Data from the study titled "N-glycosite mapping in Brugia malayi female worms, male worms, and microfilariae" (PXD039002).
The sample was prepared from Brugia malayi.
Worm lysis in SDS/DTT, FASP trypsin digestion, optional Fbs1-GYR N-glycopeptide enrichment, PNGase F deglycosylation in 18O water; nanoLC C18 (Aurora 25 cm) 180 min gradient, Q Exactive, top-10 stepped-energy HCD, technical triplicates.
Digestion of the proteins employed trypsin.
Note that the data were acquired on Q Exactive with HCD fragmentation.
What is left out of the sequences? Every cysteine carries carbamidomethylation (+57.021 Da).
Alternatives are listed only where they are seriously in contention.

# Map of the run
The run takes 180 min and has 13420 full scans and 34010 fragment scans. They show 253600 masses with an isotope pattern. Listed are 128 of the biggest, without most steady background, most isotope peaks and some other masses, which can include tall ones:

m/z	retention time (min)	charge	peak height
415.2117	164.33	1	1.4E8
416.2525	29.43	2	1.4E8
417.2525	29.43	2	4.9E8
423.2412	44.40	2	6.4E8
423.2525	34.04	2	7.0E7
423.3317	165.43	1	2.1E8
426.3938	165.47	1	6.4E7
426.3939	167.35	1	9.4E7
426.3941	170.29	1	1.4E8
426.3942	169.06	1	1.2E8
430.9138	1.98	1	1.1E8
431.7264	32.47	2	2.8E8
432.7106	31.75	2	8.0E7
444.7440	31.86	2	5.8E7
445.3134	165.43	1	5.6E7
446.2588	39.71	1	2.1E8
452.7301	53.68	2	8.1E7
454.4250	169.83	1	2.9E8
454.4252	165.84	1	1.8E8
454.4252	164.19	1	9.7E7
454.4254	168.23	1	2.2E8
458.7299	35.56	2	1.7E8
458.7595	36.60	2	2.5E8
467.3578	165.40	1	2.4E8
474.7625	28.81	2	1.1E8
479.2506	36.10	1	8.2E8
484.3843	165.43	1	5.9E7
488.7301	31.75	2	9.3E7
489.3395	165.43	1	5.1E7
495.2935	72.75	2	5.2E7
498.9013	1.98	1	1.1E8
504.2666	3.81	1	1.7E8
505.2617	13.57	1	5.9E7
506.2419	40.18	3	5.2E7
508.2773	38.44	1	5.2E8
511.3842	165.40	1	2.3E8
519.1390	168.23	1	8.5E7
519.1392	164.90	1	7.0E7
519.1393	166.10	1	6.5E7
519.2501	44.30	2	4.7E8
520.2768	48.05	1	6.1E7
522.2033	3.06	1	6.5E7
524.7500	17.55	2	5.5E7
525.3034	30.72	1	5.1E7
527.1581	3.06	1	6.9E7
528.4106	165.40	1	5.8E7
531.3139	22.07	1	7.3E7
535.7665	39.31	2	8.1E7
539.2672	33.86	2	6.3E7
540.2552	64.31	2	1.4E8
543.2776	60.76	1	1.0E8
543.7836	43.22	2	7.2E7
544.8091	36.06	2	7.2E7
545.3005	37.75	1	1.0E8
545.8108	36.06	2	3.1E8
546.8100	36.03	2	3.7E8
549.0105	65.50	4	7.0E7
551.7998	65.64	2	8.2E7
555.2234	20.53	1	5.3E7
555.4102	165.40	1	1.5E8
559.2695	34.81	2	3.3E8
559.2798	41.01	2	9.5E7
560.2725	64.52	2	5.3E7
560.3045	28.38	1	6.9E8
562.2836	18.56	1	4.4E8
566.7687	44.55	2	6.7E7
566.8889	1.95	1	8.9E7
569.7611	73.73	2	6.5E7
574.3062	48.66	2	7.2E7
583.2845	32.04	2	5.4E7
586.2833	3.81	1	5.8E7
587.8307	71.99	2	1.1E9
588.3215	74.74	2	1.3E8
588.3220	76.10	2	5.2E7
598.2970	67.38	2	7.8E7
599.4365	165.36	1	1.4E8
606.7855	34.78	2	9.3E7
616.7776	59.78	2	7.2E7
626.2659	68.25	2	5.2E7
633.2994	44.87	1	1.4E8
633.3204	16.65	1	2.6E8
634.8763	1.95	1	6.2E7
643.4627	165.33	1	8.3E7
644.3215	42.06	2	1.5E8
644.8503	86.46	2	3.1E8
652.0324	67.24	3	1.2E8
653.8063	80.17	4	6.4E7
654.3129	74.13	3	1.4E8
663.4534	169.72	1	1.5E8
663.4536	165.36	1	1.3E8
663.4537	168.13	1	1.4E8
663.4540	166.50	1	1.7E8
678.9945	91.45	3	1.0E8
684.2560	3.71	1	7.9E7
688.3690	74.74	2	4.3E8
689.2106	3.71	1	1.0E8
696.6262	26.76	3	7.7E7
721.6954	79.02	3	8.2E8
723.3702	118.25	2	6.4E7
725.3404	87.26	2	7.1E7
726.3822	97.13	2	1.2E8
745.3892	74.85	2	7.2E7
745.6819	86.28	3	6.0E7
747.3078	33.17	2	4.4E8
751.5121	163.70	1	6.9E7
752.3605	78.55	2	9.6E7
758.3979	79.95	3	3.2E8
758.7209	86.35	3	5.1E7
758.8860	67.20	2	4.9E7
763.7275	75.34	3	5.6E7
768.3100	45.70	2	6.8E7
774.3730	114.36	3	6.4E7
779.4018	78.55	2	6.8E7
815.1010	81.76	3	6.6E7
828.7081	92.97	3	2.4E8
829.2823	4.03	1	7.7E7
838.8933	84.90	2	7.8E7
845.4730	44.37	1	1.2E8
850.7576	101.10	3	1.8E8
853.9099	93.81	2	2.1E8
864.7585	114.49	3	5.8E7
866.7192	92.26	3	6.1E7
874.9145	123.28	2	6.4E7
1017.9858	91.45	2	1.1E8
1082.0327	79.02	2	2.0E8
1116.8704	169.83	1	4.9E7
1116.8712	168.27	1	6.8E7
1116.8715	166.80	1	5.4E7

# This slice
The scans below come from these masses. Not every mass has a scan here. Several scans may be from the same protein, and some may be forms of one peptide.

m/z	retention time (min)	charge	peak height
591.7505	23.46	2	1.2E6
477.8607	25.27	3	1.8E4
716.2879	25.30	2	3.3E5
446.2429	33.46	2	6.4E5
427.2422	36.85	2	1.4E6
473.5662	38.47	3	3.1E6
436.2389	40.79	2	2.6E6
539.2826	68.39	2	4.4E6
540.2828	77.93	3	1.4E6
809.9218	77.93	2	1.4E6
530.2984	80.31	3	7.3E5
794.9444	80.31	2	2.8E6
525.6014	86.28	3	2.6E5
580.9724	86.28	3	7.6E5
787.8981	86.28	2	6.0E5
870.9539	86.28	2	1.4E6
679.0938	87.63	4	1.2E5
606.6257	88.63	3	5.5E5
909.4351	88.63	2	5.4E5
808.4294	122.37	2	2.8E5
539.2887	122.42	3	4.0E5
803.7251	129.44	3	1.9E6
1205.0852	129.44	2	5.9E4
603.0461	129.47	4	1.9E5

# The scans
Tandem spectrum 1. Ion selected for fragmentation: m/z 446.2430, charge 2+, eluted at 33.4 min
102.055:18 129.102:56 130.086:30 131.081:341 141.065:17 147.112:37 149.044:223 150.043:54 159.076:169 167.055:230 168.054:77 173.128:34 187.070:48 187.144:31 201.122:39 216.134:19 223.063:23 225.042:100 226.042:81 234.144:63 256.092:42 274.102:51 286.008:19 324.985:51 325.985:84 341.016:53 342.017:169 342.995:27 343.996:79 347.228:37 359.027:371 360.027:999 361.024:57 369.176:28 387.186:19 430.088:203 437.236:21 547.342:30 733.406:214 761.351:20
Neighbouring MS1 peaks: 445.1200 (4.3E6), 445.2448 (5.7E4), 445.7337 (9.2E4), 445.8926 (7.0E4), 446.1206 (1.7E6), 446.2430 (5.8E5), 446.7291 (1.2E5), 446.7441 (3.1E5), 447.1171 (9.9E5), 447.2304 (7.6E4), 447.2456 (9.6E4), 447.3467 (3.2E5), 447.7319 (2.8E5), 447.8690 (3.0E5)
Peptide candidates:
1) SAGESLISK (99%)
From: Calcium-transporting ATPase (bma-sca-1, A0A0I9R347)
Fragment ions:
102.055 18 immonium E
129.102 56 y1-H2O
130.086 30 y1-NH3
131.081 341 a2
141.065 17 b2-H2O
147.112 37 y1
149.044 223 n/a
150.043 54 n/a
159.076 169 b2
167.055 230 n/a
168.054 77 n/a
173.128 34 n/a
187.070 48 n/a
187.144 31 n/a
201.122 39 n/a
216.134 19 y2-H2O
223.063 23 n/a
225.042 100 n/a
226.042 81 n/a
234.144 63 y2
256.092 42 int GES-H2O
274.102 51 int GES
286.008 19 n/a
324.985 51 n/a
325.985 84 n/a
341.016 53 n/a
342.017 169 n/a
342.995 27 n/a
343.996 79 n/a
347.228 37 y3
359.027 371 n/a
360.027 999 n/a
361.024 57 n/a
369.176 28 n/a
387.186 19 int GESL
430.088 203 n/a
437.236 21 parent-H2O^2
547.342 30 y5
733.406 214 y7
761.351 20 n/a

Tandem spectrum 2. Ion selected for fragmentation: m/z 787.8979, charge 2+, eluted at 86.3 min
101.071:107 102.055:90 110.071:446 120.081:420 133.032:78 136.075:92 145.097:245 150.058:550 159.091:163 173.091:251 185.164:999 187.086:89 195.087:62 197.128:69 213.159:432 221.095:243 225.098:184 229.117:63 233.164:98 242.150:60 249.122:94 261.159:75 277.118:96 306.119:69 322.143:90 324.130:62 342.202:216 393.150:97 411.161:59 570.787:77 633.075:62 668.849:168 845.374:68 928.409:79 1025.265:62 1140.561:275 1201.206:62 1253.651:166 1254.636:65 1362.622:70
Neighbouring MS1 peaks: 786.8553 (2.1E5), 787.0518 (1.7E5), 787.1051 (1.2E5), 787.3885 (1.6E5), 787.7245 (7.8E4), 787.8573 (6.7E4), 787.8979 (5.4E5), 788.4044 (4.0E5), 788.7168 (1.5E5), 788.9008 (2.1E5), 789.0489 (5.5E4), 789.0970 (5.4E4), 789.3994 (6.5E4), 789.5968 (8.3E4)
Peptide candidates:
1) IVEFLQSHGEITAM (99%)
From: Calcium-transporting ATPase (bma-sca-1, A0A0I9R347)
Fragment ions:
101.071 107 immonium Q
102.055 90 immonium E
110.071 446 immonium H
120.081 420 immonium F
133.032 78 n/a
136.075 92 n/a
145.097 245 int TA-CO
150.058 550 y1
159.091 163 n/a
173.091 251 int TA
185.164 999 a2
187.086 89 n/a
195.087 62 int HG
197.128 69 n/a
213.159 432 b2
221.095 243 y2
225.098 184 int SH
229.117 63 int VE
233.164 98 int FL-CO
242.150 60 int LQ
249.122 94 int EF-CO
261.159 75 int FL
277.118 96 int EF
306.119 69 int HGE-H2O
322.143 90 y3
324.130 62 int HGE
342.202 216 b3
393.150 97 n/a
411.161 59 int SHGE
570.787 77 b10^2
633.075 62 n/a
668.849 168 b12-H2O^2
845.374 68 y8
928.409 79 n/a
1025.265 62 n/a
1140.561 275 b10
1201.206 62 n/a
1253.651 166 b11
1254.636 65 n/a
1362.622 70 y12

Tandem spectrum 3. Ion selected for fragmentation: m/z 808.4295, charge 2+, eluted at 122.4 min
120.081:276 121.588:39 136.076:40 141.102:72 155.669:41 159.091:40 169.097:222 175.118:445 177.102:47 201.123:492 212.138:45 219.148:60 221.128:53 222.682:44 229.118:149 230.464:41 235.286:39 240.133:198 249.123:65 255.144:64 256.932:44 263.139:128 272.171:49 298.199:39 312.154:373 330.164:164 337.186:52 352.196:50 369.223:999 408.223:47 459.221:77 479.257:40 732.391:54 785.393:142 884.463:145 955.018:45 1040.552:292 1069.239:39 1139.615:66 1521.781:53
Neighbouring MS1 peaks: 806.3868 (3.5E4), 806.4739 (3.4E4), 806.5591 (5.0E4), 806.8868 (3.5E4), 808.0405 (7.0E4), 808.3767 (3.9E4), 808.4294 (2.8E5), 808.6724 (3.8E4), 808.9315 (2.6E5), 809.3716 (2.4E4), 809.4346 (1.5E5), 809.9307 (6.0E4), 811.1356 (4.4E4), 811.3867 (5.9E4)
Peptide candidates:
1) DITFVGVVGMLDPPR (80%)
2) DLTFVGVVGMLDPPR (20%)
From: Calcium-transporting ATPase (bma-sca-1, A0A0I9R347)
Fragment ions under the best match:
120.081 276 immonium F
121.588 39 n/a
136.076 40 n/a
141.102 72 n/a
155.669 41 n/a
159.091 40 n/a
169.097 222 n/a
175.118 445 y1
177.102 47 n/a
201.123 492 a2
212.138 45 n/a
219.148 60 n/a
221.128 53 int TF-CO
222.682 44 n/a
229.118 149 b2
230.464 41 n/a
235.286 39 n/a
240.133 198 n/a
249.123 65 int TF
255.144 64 y2-NH3
256.932 44 n/a
263.139 128 n/a
272.171 49 y2
298.199 39 n/a
312.154 373 b3-H2O
330.164 164 b3
337.186 52 n/a
352.196 50 y3-NH3
369.223 999 y3
408.223 47 n/a
459.221 77 b4-H2O
479.257 40 n/a
732.391 54 b7
785.393 142 y7
884.463 145 y8
955.018 45 n/a
1040.552 292 y10
1069.239 39 n/a
1139.615 66 y11
1521.781 53 n/a

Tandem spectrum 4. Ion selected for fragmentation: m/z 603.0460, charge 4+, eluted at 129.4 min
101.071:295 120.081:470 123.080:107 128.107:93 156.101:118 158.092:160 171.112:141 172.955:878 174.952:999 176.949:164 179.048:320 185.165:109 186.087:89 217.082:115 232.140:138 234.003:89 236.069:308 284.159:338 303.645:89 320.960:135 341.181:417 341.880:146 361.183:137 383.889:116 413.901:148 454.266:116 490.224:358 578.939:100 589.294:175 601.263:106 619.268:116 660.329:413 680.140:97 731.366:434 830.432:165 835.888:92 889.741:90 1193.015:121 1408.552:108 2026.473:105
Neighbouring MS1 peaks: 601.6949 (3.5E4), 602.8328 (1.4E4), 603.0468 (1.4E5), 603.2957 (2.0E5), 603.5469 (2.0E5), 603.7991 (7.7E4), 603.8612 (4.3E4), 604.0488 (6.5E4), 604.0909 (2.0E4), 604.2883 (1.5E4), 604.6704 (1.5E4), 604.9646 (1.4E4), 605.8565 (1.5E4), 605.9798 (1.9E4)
Peptide candidates:
1) TASEMVLADDNFATIVAAVEEGR (90%)
From: Calcium-transporting ATPase (bma-sca-1, A0A0I9R347)
Fragment ions:
101.071 295 n/a
120.081 470 immonium F
123.080 107 n/a
128.107 93 n/a
156.101 118 n/a
158.092 160 y1-NH3
171.112 141 n/a
172.955 878 n/a
174.952 999 n/a
176.949 164 n/a
179.048 320 n/a
185.165 109 n/a
186.087 89 n/a
217.082 115 n/a
232.140 138 y2
234.003 89 n/a
236.069 308 n/a
284.159 338 n/a
303.645 89 n/a
320.960 135 n/a
341.181 417 n/a
341.880 146 n/a
361.183 137 y3
383.889 116 n/a
413.901 148 n/a
454.266 116 n/a
490.224 358 y4
578.939 100 n/a
589.294 175 y5
601.263 106 b6-H2O
619.268 116 b6
660.329 413 y6
680.140 97 n/a
731.366 434 y7
830.432 165 y8
835.888 92 n/a
889.741 90 n/a
1193.015 121 n/a
1408.552 108 n/a
2026.473 105 n/a

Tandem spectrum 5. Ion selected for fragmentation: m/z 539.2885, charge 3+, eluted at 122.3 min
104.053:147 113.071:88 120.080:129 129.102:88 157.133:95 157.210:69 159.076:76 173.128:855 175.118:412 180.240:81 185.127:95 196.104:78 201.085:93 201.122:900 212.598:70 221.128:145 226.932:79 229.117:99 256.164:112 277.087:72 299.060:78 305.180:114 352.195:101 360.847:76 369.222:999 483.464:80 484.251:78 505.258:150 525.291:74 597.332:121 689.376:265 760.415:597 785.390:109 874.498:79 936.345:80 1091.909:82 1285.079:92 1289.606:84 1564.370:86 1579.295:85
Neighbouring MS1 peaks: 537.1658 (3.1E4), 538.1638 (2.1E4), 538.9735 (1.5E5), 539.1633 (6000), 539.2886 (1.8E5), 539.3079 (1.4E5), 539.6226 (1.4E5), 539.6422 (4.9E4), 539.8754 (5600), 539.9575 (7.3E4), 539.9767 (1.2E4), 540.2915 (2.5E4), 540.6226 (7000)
Peptide candidates:
1) DITFVGVVGMLDPPR (75%)
2) DLTFVGVVGMLDPPR (15%)
From: Calcium-transporting ATPase (bma-sca-1, A0A0I9R347)
Fragment ions under the best match:
104.053 147 immonium M
113.071 88 n/a
120.080 129 immonium F
129.102 88 n/a
157.133 95 n/a
157.210 69 n/a
159.076 76 n/a
173.128 855 n/a
175.118 412 y1
180.240 81 n/a
185.127 95 n/a
196.104 78 n/a
201.085 93 n/a
201.122 900 a2
212.598 70 n/a
221.128 145 n/a
226.932 79 n/a
229.117 99 b2
256.164 112 int VGV
277.087 72 n/a
299.060 78 n/a
305.180 114 n/a
352.195 101 y3-NH3
360.847 76 n/a
369.222 999 y3
483.464 80 n/a
484.251 78 y4
505.258 150 n/a
525.291 74 n/a
597.332 121 y5
689.376 265 n/a
760.415 597 n/a
785.390 109 y7
874.498 79 n/a
936.345 80 n/a
1091.909 82 n/a
1285.079 92 n/a
1289.606 84 n/a
1564.370 86 n/a
1579.295 85 n/a
Probable second peptide in the scan: SLSALGNVIAALAEGTK [z=3] - 305.180 is y3 | 505.258 is y5 | 689.376 is y7 | 760.415 is y8

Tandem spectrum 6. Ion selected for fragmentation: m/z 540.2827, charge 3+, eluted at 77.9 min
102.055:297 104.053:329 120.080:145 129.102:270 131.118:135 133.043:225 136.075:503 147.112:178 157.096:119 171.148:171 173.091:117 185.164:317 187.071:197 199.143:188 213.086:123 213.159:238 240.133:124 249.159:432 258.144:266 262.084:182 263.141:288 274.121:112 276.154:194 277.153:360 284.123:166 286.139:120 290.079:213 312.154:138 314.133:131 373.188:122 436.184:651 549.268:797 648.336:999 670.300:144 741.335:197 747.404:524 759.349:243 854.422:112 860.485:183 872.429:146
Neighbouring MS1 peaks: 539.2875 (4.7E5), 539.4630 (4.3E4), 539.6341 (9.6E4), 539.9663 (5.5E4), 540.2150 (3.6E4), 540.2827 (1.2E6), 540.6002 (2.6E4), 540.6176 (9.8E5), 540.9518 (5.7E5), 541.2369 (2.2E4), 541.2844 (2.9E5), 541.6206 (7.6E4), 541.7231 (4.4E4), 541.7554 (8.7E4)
Peptide candidates:
1) VGEATETALVVLCEK (99%)
From: Calcium-transporting ATPase (bma-sca-1, A0A0I9R347)
Fragment ions:
102.055 297 immonium E
104.053 329 n/a
120.080 145 n/a
129.102 270 a2
131.118 135 n/a
133.043 225 immonium C(cam)
136.075 503 n/a
147.112 178 y1
157.096 119 b2
171.148 171 int VV-CO
173.091 117 int AT
185.164 317 int LV-CO
187.071 197 int GE
199.143 188 int VV
213.086 123 n/a
213.159 238 int LV
240.133 124 n/a
249.159 432 n/a
258.144 266 a3
262.084 182 int CE-CO
263.141 288 n/a
274.121 112 int LC
276.154 194 y2
277.153 360 n/a
284.123 166 n/a
286.139 120 b3
290.079 213 int CE
312.154 138 n/a
314.133 131 n/a
373.188 122 int VLC
436.184 651 y3
549.268 797 y4
648.336 999 y5
670.300 144 b7-H2O
741.335 197 b8-H2O
747.404 524 y6
759.349 243 b8
854.422 112 b9-H2O
860.485 183 y7
872.429 146 b9

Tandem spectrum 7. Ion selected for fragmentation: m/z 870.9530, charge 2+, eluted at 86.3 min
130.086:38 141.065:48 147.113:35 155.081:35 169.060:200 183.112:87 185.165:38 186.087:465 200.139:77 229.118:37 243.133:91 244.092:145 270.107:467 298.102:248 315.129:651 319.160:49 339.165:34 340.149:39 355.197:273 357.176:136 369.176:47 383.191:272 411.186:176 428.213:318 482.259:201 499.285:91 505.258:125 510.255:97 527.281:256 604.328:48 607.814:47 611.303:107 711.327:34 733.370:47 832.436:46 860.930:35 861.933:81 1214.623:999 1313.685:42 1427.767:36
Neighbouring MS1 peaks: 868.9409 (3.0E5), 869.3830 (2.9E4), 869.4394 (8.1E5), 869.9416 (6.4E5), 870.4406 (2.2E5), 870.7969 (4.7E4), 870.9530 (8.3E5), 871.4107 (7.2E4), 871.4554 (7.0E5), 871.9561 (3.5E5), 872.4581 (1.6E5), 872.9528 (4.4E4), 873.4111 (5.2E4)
Peptide candidates:
1) ANELVPGDIVEVSVGDK (99%)
From: Calcium-transporting ATPase (bma-sca-1, A0A0I9R347)
Fragment ions:
130.086 38 y1-NH3
141.065 48 n/a
147.113 35 y1
155.081 35 int PG
169.060 200 b2-NH3
183.112 87 n/a
185.165 38 n/a
186.087 465 b2
200.139 77 n/a
229.118 37 int DI
243.133 91 int EL
244.092 145 int NE
270.107 467 int PGD
298.102 248 b3-NH3
315.129 651 b3
319.160 49 y3
339.165 34 int NEL-H2O
340.149 39 n/a
355.197 273 n/a
357.176 136 int NEL
369.176 47 int VPGD
383.191 272 int PGDI
411.186 176 b4-NH3
428.213 318 b4
482.259 201 int PGDIV
499.285 91 a5
505.258 125 y5
510.255 97 b5-NH3
527.281 256 b5
604.328 48 y6
607.814 47 y12^2
611.303 107 int PGDIVE
711.327 34 n/a
733.370 47 y7
832.436 46 y8
860.930 35 n/a
861.933 81 n/a
1214.623 999 y12
1313.685 42 y13
1427.767 36 n/a

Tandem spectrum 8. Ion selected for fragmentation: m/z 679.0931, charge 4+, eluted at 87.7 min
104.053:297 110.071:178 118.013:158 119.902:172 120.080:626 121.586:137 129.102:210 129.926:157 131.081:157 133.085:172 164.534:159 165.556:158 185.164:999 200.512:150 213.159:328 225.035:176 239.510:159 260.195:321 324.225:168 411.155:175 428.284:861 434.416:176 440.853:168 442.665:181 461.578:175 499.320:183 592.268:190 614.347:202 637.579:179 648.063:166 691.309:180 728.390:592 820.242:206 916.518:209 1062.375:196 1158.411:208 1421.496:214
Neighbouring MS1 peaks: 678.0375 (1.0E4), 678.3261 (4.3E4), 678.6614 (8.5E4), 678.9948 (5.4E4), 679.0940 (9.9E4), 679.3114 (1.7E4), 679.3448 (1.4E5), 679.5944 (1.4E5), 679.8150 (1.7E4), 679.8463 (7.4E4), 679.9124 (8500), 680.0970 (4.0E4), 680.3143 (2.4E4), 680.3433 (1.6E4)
Peptide candidates:
1) IVEFLQSHGEITAMTGDGVNDAPALK (60%)
2) other (40%)
From: Calcium-transporting ATPase (bma-sca-1, A0A0I9R347), if the peptide is right
Fragment ions:
104.053 297 immonium M
110.071 178 immonium H
118.013 158 n/a
119.902 172 n/a
120.080 626 immonium F
121.586 137 n/a
129.102 210 y1-H2O
129.926 157 n/a
131.081 157 n/a
133.085 172 n/a
164.534 159 n/a
165.556 158 n/a
185.164 999 a2
200.512 150 n/a
213.159 328 b2
225.035 176 n/a
239.510 159 n/a
260.195 321 y2
324.225 168 n/a
411.155 175 n/a
428.284 861 y4
434.416 176 n/a
440.853 168 n/a
442.665 181 n/a
461.578 175 n/a
499.320 183 y5
592.268 190 n/a
614.347 202 y6
637.579 179 n/a
648.063 166 n/a
691.309 180 n/a
728.390 592 y7
820.242 206 n/a
916.518 209 n/a
1062.375 196 n/a
1158.411 208 n/a
1421.496 214 n/a

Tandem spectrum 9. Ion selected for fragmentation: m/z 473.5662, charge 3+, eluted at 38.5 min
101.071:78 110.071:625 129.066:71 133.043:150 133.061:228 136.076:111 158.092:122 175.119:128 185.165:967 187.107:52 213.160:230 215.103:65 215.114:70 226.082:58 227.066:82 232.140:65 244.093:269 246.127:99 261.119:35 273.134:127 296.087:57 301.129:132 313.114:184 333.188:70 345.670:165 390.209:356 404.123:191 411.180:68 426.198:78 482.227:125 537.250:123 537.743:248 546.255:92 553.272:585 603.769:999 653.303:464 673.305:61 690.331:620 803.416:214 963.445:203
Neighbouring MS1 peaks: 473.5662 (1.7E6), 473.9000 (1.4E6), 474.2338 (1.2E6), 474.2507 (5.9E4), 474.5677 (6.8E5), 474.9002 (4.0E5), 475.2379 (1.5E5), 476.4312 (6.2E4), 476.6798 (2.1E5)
Peptide candidates:
1) IVDQCIHYGTGR (99%)
From: Calcium-transporting ATPase (bma-sca-1, A0A0I9R347)
Fragment ions:
101.071 78 immonium Q
110.071 625 immonium H
129.066 71 n/a
133.043 150 immonium C(cam)
133.061 228 n/a
136.076 111 immonium Y
158.092 122 y1-NH3
175.119 128 y1
185.165 967 a2
187.107 52 int VD-CO
213.160 230 b2
215.103 65 int VD
215.114 70 y2-NH3
226.082 58 n/a
227.066 82 n/a
232.140 65 y2
244.093 269 int DQ
246.127 99 n/a
261.119 35 n/a
273.134 127 int HY-CO
296.087 57 n/a
301.129 132 int HY
313.114 184 n/a
333.188 70 y3
345.670 165 y6^2
390.209 356 y4
404.123 191 int DQC
411.180 68 int CIH
426.198 78 n/a
482.227 125 y8^2
537.250 123 y9-H2O^2
537.743 248 y9-NH3^2
546.255 92 y9^2
553.272 585 y5
603.769 999 y10^2
653.303 464 y11^2
673.305 61 y6-NH3
690.331 620 y6
803.416 214 y7
963.445 203 y8

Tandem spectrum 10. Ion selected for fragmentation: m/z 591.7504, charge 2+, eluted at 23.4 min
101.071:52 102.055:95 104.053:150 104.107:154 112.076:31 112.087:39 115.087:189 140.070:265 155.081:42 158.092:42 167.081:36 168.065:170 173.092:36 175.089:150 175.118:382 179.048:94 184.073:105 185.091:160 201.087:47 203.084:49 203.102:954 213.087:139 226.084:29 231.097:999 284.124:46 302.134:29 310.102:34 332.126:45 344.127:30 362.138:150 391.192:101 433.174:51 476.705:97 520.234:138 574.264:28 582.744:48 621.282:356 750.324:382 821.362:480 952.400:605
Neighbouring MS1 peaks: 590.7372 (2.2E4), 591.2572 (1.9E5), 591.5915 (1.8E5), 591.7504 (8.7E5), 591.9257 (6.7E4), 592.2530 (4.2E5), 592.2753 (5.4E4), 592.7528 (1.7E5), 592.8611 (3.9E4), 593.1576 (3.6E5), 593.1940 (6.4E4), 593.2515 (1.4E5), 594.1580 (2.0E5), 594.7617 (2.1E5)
Peptide candidates:
1) TEMAETETDR (99%)
From: Calcium-transporting ATPase (bma-sca-1, A0A0I9R347)
Fragment ions:
101.071 52 n/a
102.055 95 immonium E
104.053 150 immonium M
104.107 154 n/a
112.076 31 n/a
112.087 39 immonium R-NH3
115.087 189 n/a
140.070 265 n/a
155.081 42 n/a
158.092 42 y1-NH3
167.081 36 n/a
168.065 170 n/a
173.092 36 int AE-CO
175.089 150 int MA-CO
175.118 382 y1
179.048 94 n/a
184.073 105 n/a
185.091 160 n/a
201.087 47 int AE
203.084 49 int MA
203.102 954 a2
213.087 139 b2-H2O
226.084 29 n/a
231.097 999 b2
284.124 46 int AET-H2O
302.134 29 int AET
310.102 34 n/a
332.126 45 int EMA
344.127 30 b3-H2O
362.138 150 b3
391.192 101 y3
433.174 51 b4
476.705 97 y8^2
520.234 138 y4
574.264 28 n/a
582.744 48 parent-H2O^2
621.282 356 y5
750.324 382 y6
821.362 480 y7
952.400 605 y8

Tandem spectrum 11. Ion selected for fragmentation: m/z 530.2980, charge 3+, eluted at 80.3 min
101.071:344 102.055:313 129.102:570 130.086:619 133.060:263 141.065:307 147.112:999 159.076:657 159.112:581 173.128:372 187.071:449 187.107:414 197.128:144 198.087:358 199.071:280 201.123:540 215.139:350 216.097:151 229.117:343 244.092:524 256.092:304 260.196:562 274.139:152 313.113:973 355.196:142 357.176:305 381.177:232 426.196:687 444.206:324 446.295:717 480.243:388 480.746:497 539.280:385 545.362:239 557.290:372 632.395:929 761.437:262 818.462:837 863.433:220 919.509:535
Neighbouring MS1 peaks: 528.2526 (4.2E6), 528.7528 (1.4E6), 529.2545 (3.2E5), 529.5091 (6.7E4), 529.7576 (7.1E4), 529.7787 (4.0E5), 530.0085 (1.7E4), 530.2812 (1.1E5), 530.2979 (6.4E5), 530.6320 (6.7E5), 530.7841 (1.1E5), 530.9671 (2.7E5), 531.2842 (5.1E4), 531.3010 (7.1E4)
Peptide candidates:
1) IDQSILTGESVSVIK (99%)
From: Calcium-transporting ATPase (bma-sca-1, A0A0I9R347)
Fragment ions:
101.071 344 immonium Q
102.055 313 immonium E
129.102 570 y1-H2O
130.086 619 y1-NH3
133.060 263 n/a
141.065 307 int TG-H2O
147.112 999 y1
159.076 657 int TG
159.112 581 int SV-CO
173.128 372 n/a
187.071 449 int GE
187.107 414 int SV
197.128 144 n/a
198.087 358 int QS-H2O
199.071 280 n/a
201.123 540 a2
215.139 350 y4-NH3^2
216.097 151 int QS
229.117 343 b2
244.092 524 int DQ
256.092 304 n/a
260.196 562 y2
274.139 152 int SVS
313.113 973 n/a
355.196 142 n/a
357.176 305 b3
381.177 232 n/a
426.196 687 b4-H2O
444.206 324 b4
446.295 717 y4
480.243 388 n/a
480.746 497 n/a
539.280 385 b5-H2O
545.362 239 y5
557.290 372 b5
632.395 929 y6
761.437 262 y7
818.462 837 y8
863.433 220 n/a
919.509 535 y9

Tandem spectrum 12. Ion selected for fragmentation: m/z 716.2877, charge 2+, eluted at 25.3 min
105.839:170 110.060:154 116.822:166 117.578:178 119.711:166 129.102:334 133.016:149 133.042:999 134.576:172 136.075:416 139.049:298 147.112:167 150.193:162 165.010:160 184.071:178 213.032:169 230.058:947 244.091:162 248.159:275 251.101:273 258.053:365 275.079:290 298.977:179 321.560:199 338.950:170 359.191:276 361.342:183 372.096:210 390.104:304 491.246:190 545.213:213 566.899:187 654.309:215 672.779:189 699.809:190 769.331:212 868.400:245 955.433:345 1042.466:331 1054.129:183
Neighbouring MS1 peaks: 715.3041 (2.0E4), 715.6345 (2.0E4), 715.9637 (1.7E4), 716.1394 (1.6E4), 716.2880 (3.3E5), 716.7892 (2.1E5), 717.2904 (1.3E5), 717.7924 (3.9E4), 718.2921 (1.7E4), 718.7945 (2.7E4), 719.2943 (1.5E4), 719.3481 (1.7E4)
Peptide candidates:
1) CNDSSVDYNETK (99%)
From: Calcium-transporting ATPase (bma-sca-1, A0A0I9R347)
Fragment ions:
105.839 170 n/a
110.060 154 n/a
116.822 166 n/a
117.578 178 n/a
119.711 166 n/a
129.102 334 y1-H2O
133.016 149 n/a
133.042 999 a1
134.576 172 n/a
136.075 416 immonium Y
139.049 298 n/a
147.112 167 y1
150.193 162 n/a
165.010 160 n/a
184.071 178 n/a
213.032 169 n/a
230.058 947 n/a
244.091 162 int NE
248.159 275 y2
251.101 273 n/a
258.053 365 b2-NH3
275.079 290 b2
298.977 179 n/a
321.560 199 n/a
338.950 170 n/a
359.191 276 y3-H2O
361.342 183 n/a
372.096 210 b3-H2O
390.104 304 b3
491.246 190 y4
545.213 213 n/a
566.899 187 n/a
654.309 215 y5
672.779 189 n/a
699.809 190 n/a
769.331 212 y6
868.400 245 y7
955.433 345 y8
1042.466 331 y9
1054.129 183 n/a

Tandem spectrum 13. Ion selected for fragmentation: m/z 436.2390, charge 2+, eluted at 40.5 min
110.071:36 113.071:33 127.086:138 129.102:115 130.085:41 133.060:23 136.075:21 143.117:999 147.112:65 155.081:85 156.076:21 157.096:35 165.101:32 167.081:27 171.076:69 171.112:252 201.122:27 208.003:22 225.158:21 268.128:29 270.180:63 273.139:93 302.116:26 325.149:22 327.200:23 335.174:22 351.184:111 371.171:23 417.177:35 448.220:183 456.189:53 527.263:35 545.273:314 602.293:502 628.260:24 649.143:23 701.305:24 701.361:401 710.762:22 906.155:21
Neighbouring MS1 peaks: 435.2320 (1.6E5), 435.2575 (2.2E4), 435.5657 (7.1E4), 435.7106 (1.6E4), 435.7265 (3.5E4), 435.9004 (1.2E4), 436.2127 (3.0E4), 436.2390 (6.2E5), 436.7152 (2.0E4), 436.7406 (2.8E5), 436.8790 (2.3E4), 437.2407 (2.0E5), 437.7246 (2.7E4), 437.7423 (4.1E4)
Peptide candidates:
1) GIVGPPGM[+15.9949]K (60%)
2) GIVGPP[+15.9949]GMK (40%)
From: Bm9360 (A0A8L7SL37)
Fragment ions under the best match:
110.071 36 n/a
113.071 33 n/a
127.086 138 int GP-CO
129.102 115 y1-H2O
130.085 41 y1-NH3
133.060 23 n/a
136.075 21 n/a
143.117 999 a2
147.112 65 y1
155.081 85 int GP
156.076 21 n/a
157.096 35 int VG
165.101 32 n/a
167.081 27 n/a
171.076 69 n/a
171.112 252 b2
201.122 27 n/a
208.003 22 n/a
225.158 21 n/a
268.128 29 n/a
270.180 63 b3
273.139 93 y5^2
302.116 26 int PGM[+15.9949]
325.149 22 n/a
327.200 23 b4
335.174 22 n/a
351.184 111 y7^2
371.171 23 n/a
417.177 35 n/a
448.220 183 y4
456.189 53 n/a
527.263 35 n/a
545.273 314 y5
602.293 502 y6
628.260 24 n/a
649.143 23 n/a
701.305 24 n/a
701.361 401 y7
710.762 22 n/a
906.155 21 n/a

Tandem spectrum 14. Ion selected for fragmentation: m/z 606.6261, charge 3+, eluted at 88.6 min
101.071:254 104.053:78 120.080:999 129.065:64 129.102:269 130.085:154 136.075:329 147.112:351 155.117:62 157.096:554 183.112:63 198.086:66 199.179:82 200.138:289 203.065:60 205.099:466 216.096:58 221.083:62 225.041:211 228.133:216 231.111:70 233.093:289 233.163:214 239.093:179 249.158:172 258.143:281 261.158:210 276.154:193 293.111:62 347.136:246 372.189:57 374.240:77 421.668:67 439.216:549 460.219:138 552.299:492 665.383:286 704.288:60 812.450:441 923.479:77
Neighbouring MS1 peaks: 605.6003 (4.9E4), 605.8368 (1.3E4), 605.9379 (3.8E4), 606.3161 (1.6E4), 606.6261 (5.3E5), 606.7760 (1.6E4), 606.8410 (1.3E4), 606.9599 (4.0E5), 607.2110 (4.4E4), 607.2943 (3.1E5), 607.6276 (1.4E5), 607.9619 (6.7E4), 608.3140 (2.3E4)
Peptide candidates:
1) TMNLEDSSQFILYEK (99%)
From: Calcium-transporting ATPase (bma-sca-1, A0A0I9R347)
Fragment ions:
101.071 254 immonium Q
104.053 78 immonium M
120.080 999 immonium F
129.065 64 n/a
129.102 269 y1-H2O
130.085 154 y1-NH3
136.075 329 immonium Y
147.112 351 y1
155.117 62 n/a
157.096 554 n/a
183.112 63 n/a
198.086 66 int SQ-H2O
199.179 82 n/a
200.138 289 int NL-CO
203.065 60 int DS
205.099 466 a2
216.096 58 int SQ
221.083 62 n/a
225.041 211 n/a
228.133 216 int NL
231.111 70 n/a
233.093 289 b2
233.163 214 int FI-CO
239.093 179 n/a
249.158 172 n/a
258.143 281 y2-H2O
261.158 210 int FI
276.154 193 y2
293.111 62 int YE
347.136 246 b3
372.189 57 n/a
374.240 77 int FIL
421.668 67 n/a
439.216 549 y3
460.219 138 b4
552.299 492 y4
665.383 286 y5
704.288 60 b6
812.450 441 y6
923.479 77 y7-NH3

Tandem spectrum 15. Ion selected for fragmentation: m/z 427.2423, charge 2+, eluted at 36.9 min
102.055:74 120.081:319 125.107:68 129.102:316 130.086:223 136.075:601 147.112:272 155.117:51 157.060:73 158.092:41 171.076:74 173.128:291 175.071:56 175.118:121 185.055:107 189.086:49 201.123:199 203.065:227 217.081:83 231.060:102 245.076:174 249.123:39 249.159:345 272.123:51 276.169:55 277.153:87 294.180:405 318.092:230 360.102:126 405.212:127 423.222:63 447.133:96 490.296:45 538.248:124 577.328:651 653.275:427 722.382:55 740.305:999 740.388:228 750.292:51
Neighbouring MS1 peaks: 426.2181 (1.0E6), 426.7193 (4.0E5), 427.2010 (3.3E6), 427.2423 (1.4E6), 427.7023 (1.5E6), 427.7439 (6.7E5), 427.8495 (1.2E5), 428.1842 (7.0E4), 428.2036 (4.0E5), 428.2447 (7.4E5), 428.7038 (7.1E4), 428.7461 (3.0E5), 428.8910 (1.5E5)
Peptide candidates:
1) IYSTTLR (98%)
From: Calcium-transporting ATPase (bma-sca-1, A0A0I9R347)
Fragment ions:
102.055 74 n/a
120.081 319 n/a
125.107 68 n/a
129.102 316 n/a
130.086 223 n/a
136.075 601 immonium Y
147.112 272 n/a
155.117 51 n/a
157.060 73 n/a
158.092 41 y1-NH3
171.076 74 n/a
173.128 291 n/a
175.071 56 n/a
175.118 121 y1
185.055 107 n/a
189.086 49 n/a
201.123 199 n/a
203.065 227 n/a
217.081 83 n/a
231.060 102 n/a
245.076 174 n/a
249.123 39 n/a
249.159 345 a2
272.123 51 n/a
276.169 55 n/a
277.153 87 b2
294.180 405 n/a
318.092 230 n/a
360.102 126 n/a
405.212 127 n/a
423.222 63 n/a
447.133 96 n/a
490.296 45 y4
538.248 124 n/a
577.328 651 y5
653.275 427 n/a
722.382 55 y6-H2O
740.305 999 n/a
740.388 228 y6
750.292 51 n/a
Probable second peptide in the scan: LSDDEFK [z=2] - 147.112 is y1 | 201.123 is b2 | 294.180 is y2 | 423.222 is y3 | 538.248 is y4 | 653.275 is y5 | 740.305 is y6

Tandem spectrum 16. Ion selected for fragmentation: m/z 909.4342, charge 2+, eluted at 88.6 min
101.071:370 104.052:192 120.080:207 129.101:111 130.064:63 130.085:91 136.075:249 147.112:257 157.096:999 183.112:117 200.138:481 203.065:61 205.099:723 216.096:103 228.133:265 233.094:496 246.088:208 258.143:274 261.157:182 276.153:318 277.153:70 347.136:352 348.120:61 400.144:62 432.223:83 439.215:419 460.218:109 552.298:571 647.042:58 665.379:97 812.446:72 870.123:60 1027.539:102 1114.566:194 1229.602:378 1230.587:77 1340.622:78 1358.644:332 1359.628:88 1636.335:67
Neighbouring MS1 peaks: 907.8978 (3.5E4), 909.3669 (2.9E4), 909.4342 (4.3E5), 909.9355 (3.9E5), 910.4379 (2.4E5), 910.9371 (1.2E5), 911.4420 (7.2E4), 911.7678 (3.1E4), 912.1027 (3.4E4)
Same neutral mass as scan 14, at another charge and at about the same time. The peaks in common include scan 14's b3, b4, y1, y2, y3, y4, y5 and y6.
Peptide candidates:
1) TMNLEDSSQFILYEK (99%)
From: Calcium-transporting ATPase (bma-sca-1, A0A0I9R347)
Fragment ions:
101.071 370 immonium Q
104.052 192 immonium M
120.080 207 immonium F
129.101 111 y1-H2O
130.064 63 n/a
130.085 91 y1-NH3
136.075 249 immonium Y
147.112 257 y1
157.096 999 n/a
183.112 117 n/a
200.138 481 int NL-CO
203.065 61 int DS
205.099 723 a2
216.096 103 int SQ
228.133 265 int NL
233.094 496 b2
246.088 208 int MN
258.143 274 y2-H2O
261.157 182 int FI
276.153 318 y2
277.153 70 int LY
347.136 352 b3
348.120 61 n/a
400.144 62 n/a
432.223 83 a4
439.215 419 y3
460.218 109 b4
552.298 571 y4
647.042 58 n/a
665.379 97 y5
812.446 72 y6
870.123 60 n/a
1027.539 102 y8
1114.566 194 y9
1229.602 378 y10
1230.587 77 n/a
1340.622 78 y11-H2O
1358.644 332 y11
1359.628 88 n/a
1636.335 67 n/a

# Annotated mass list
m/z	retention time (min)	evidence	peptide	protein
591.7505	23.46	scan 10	TEMAETETDR	bma-sca-1
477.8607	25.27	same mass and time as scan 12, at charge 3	CNDSSVDYNETK	bma-sca-1
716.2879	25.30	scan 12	CNDSSVDYNETK	bma-sca-1
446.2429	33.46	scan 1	SAGESLISK	bma-sca-1
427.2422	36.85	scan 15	IYSTTLR	bma-sca-1
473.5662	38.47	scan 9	IVDQCIHYGTGR	bma-sca-1
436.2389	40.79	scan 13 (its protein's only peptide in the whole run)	GIVGPPGM[+15.9949]K (site uncertain)	Bm9360 (A0A8L7SL37) (rests on one peptide)
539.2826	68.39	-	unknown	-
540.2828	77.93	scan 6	VGEATETALVVLCEK	bma-sca-1
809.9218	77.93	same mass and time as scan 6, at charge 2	VGEATETALVVLCEK	bma-sca-1
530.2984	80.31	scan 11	IDQSILTGESVSVIK	bma-sca-1
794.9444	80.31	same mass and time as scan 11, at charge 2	IDQSILTGESVSVIK	bma-sca-1
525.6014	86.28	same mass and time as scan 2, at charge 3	IVEFLQSHGEITAM	bma-sca-1
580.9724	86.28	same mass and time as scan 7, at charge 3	ANELVPGDIVEVSVGDK	bma-sca-1
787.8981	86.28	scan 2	IVEFLQSHGEITAM	bma-sca-1
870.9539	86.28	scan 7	ANELVPGDIVEVSVGDK	bma-sca-1
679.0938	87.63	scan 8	IVEFLQSHGEITAMTGDGVNDAPALK (uncertain)	bma-sca-1, if the peptide is right
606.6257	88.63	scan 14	TMNLEDSSQFILYEK	bma-sca-1
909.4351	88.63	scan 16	TMNLEDSSQFILYEK	bma-sca-1
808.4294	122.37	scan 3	DITFVGVVGMLDPPR (I or L uncertain)	bma-sca-1
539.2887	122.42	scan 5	DITFVGVVGMLDPPR (I or L uncertain)	bma-sca-1
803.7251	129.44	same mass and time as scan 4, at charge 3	TASEMVLADDNFATIVAAVEEGR	bma-sca-1
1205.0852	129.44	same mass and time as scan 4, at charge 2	TASEMVLADDNFATIVAAVEEGR	bma-sca-1
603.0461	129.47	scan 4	TASEMVLADDNFATIVAAVEEGR	bma-sca-1

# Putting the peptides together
- Scans 1, 2, 3, 4, 5, 6, 7, 9, 10, 11, 12, 14, 15 and 16: 12 peptides of Calcium-transporting ATPase (bma-sca-1, A0A0I9R347). These scans cover residues 145-161, 171-192, 240-249, 425-436, 442-456, 547-558, 577-606, 689-702, 731-753 and 825-833 of its 1065 residues. Scan 8 may belong here too.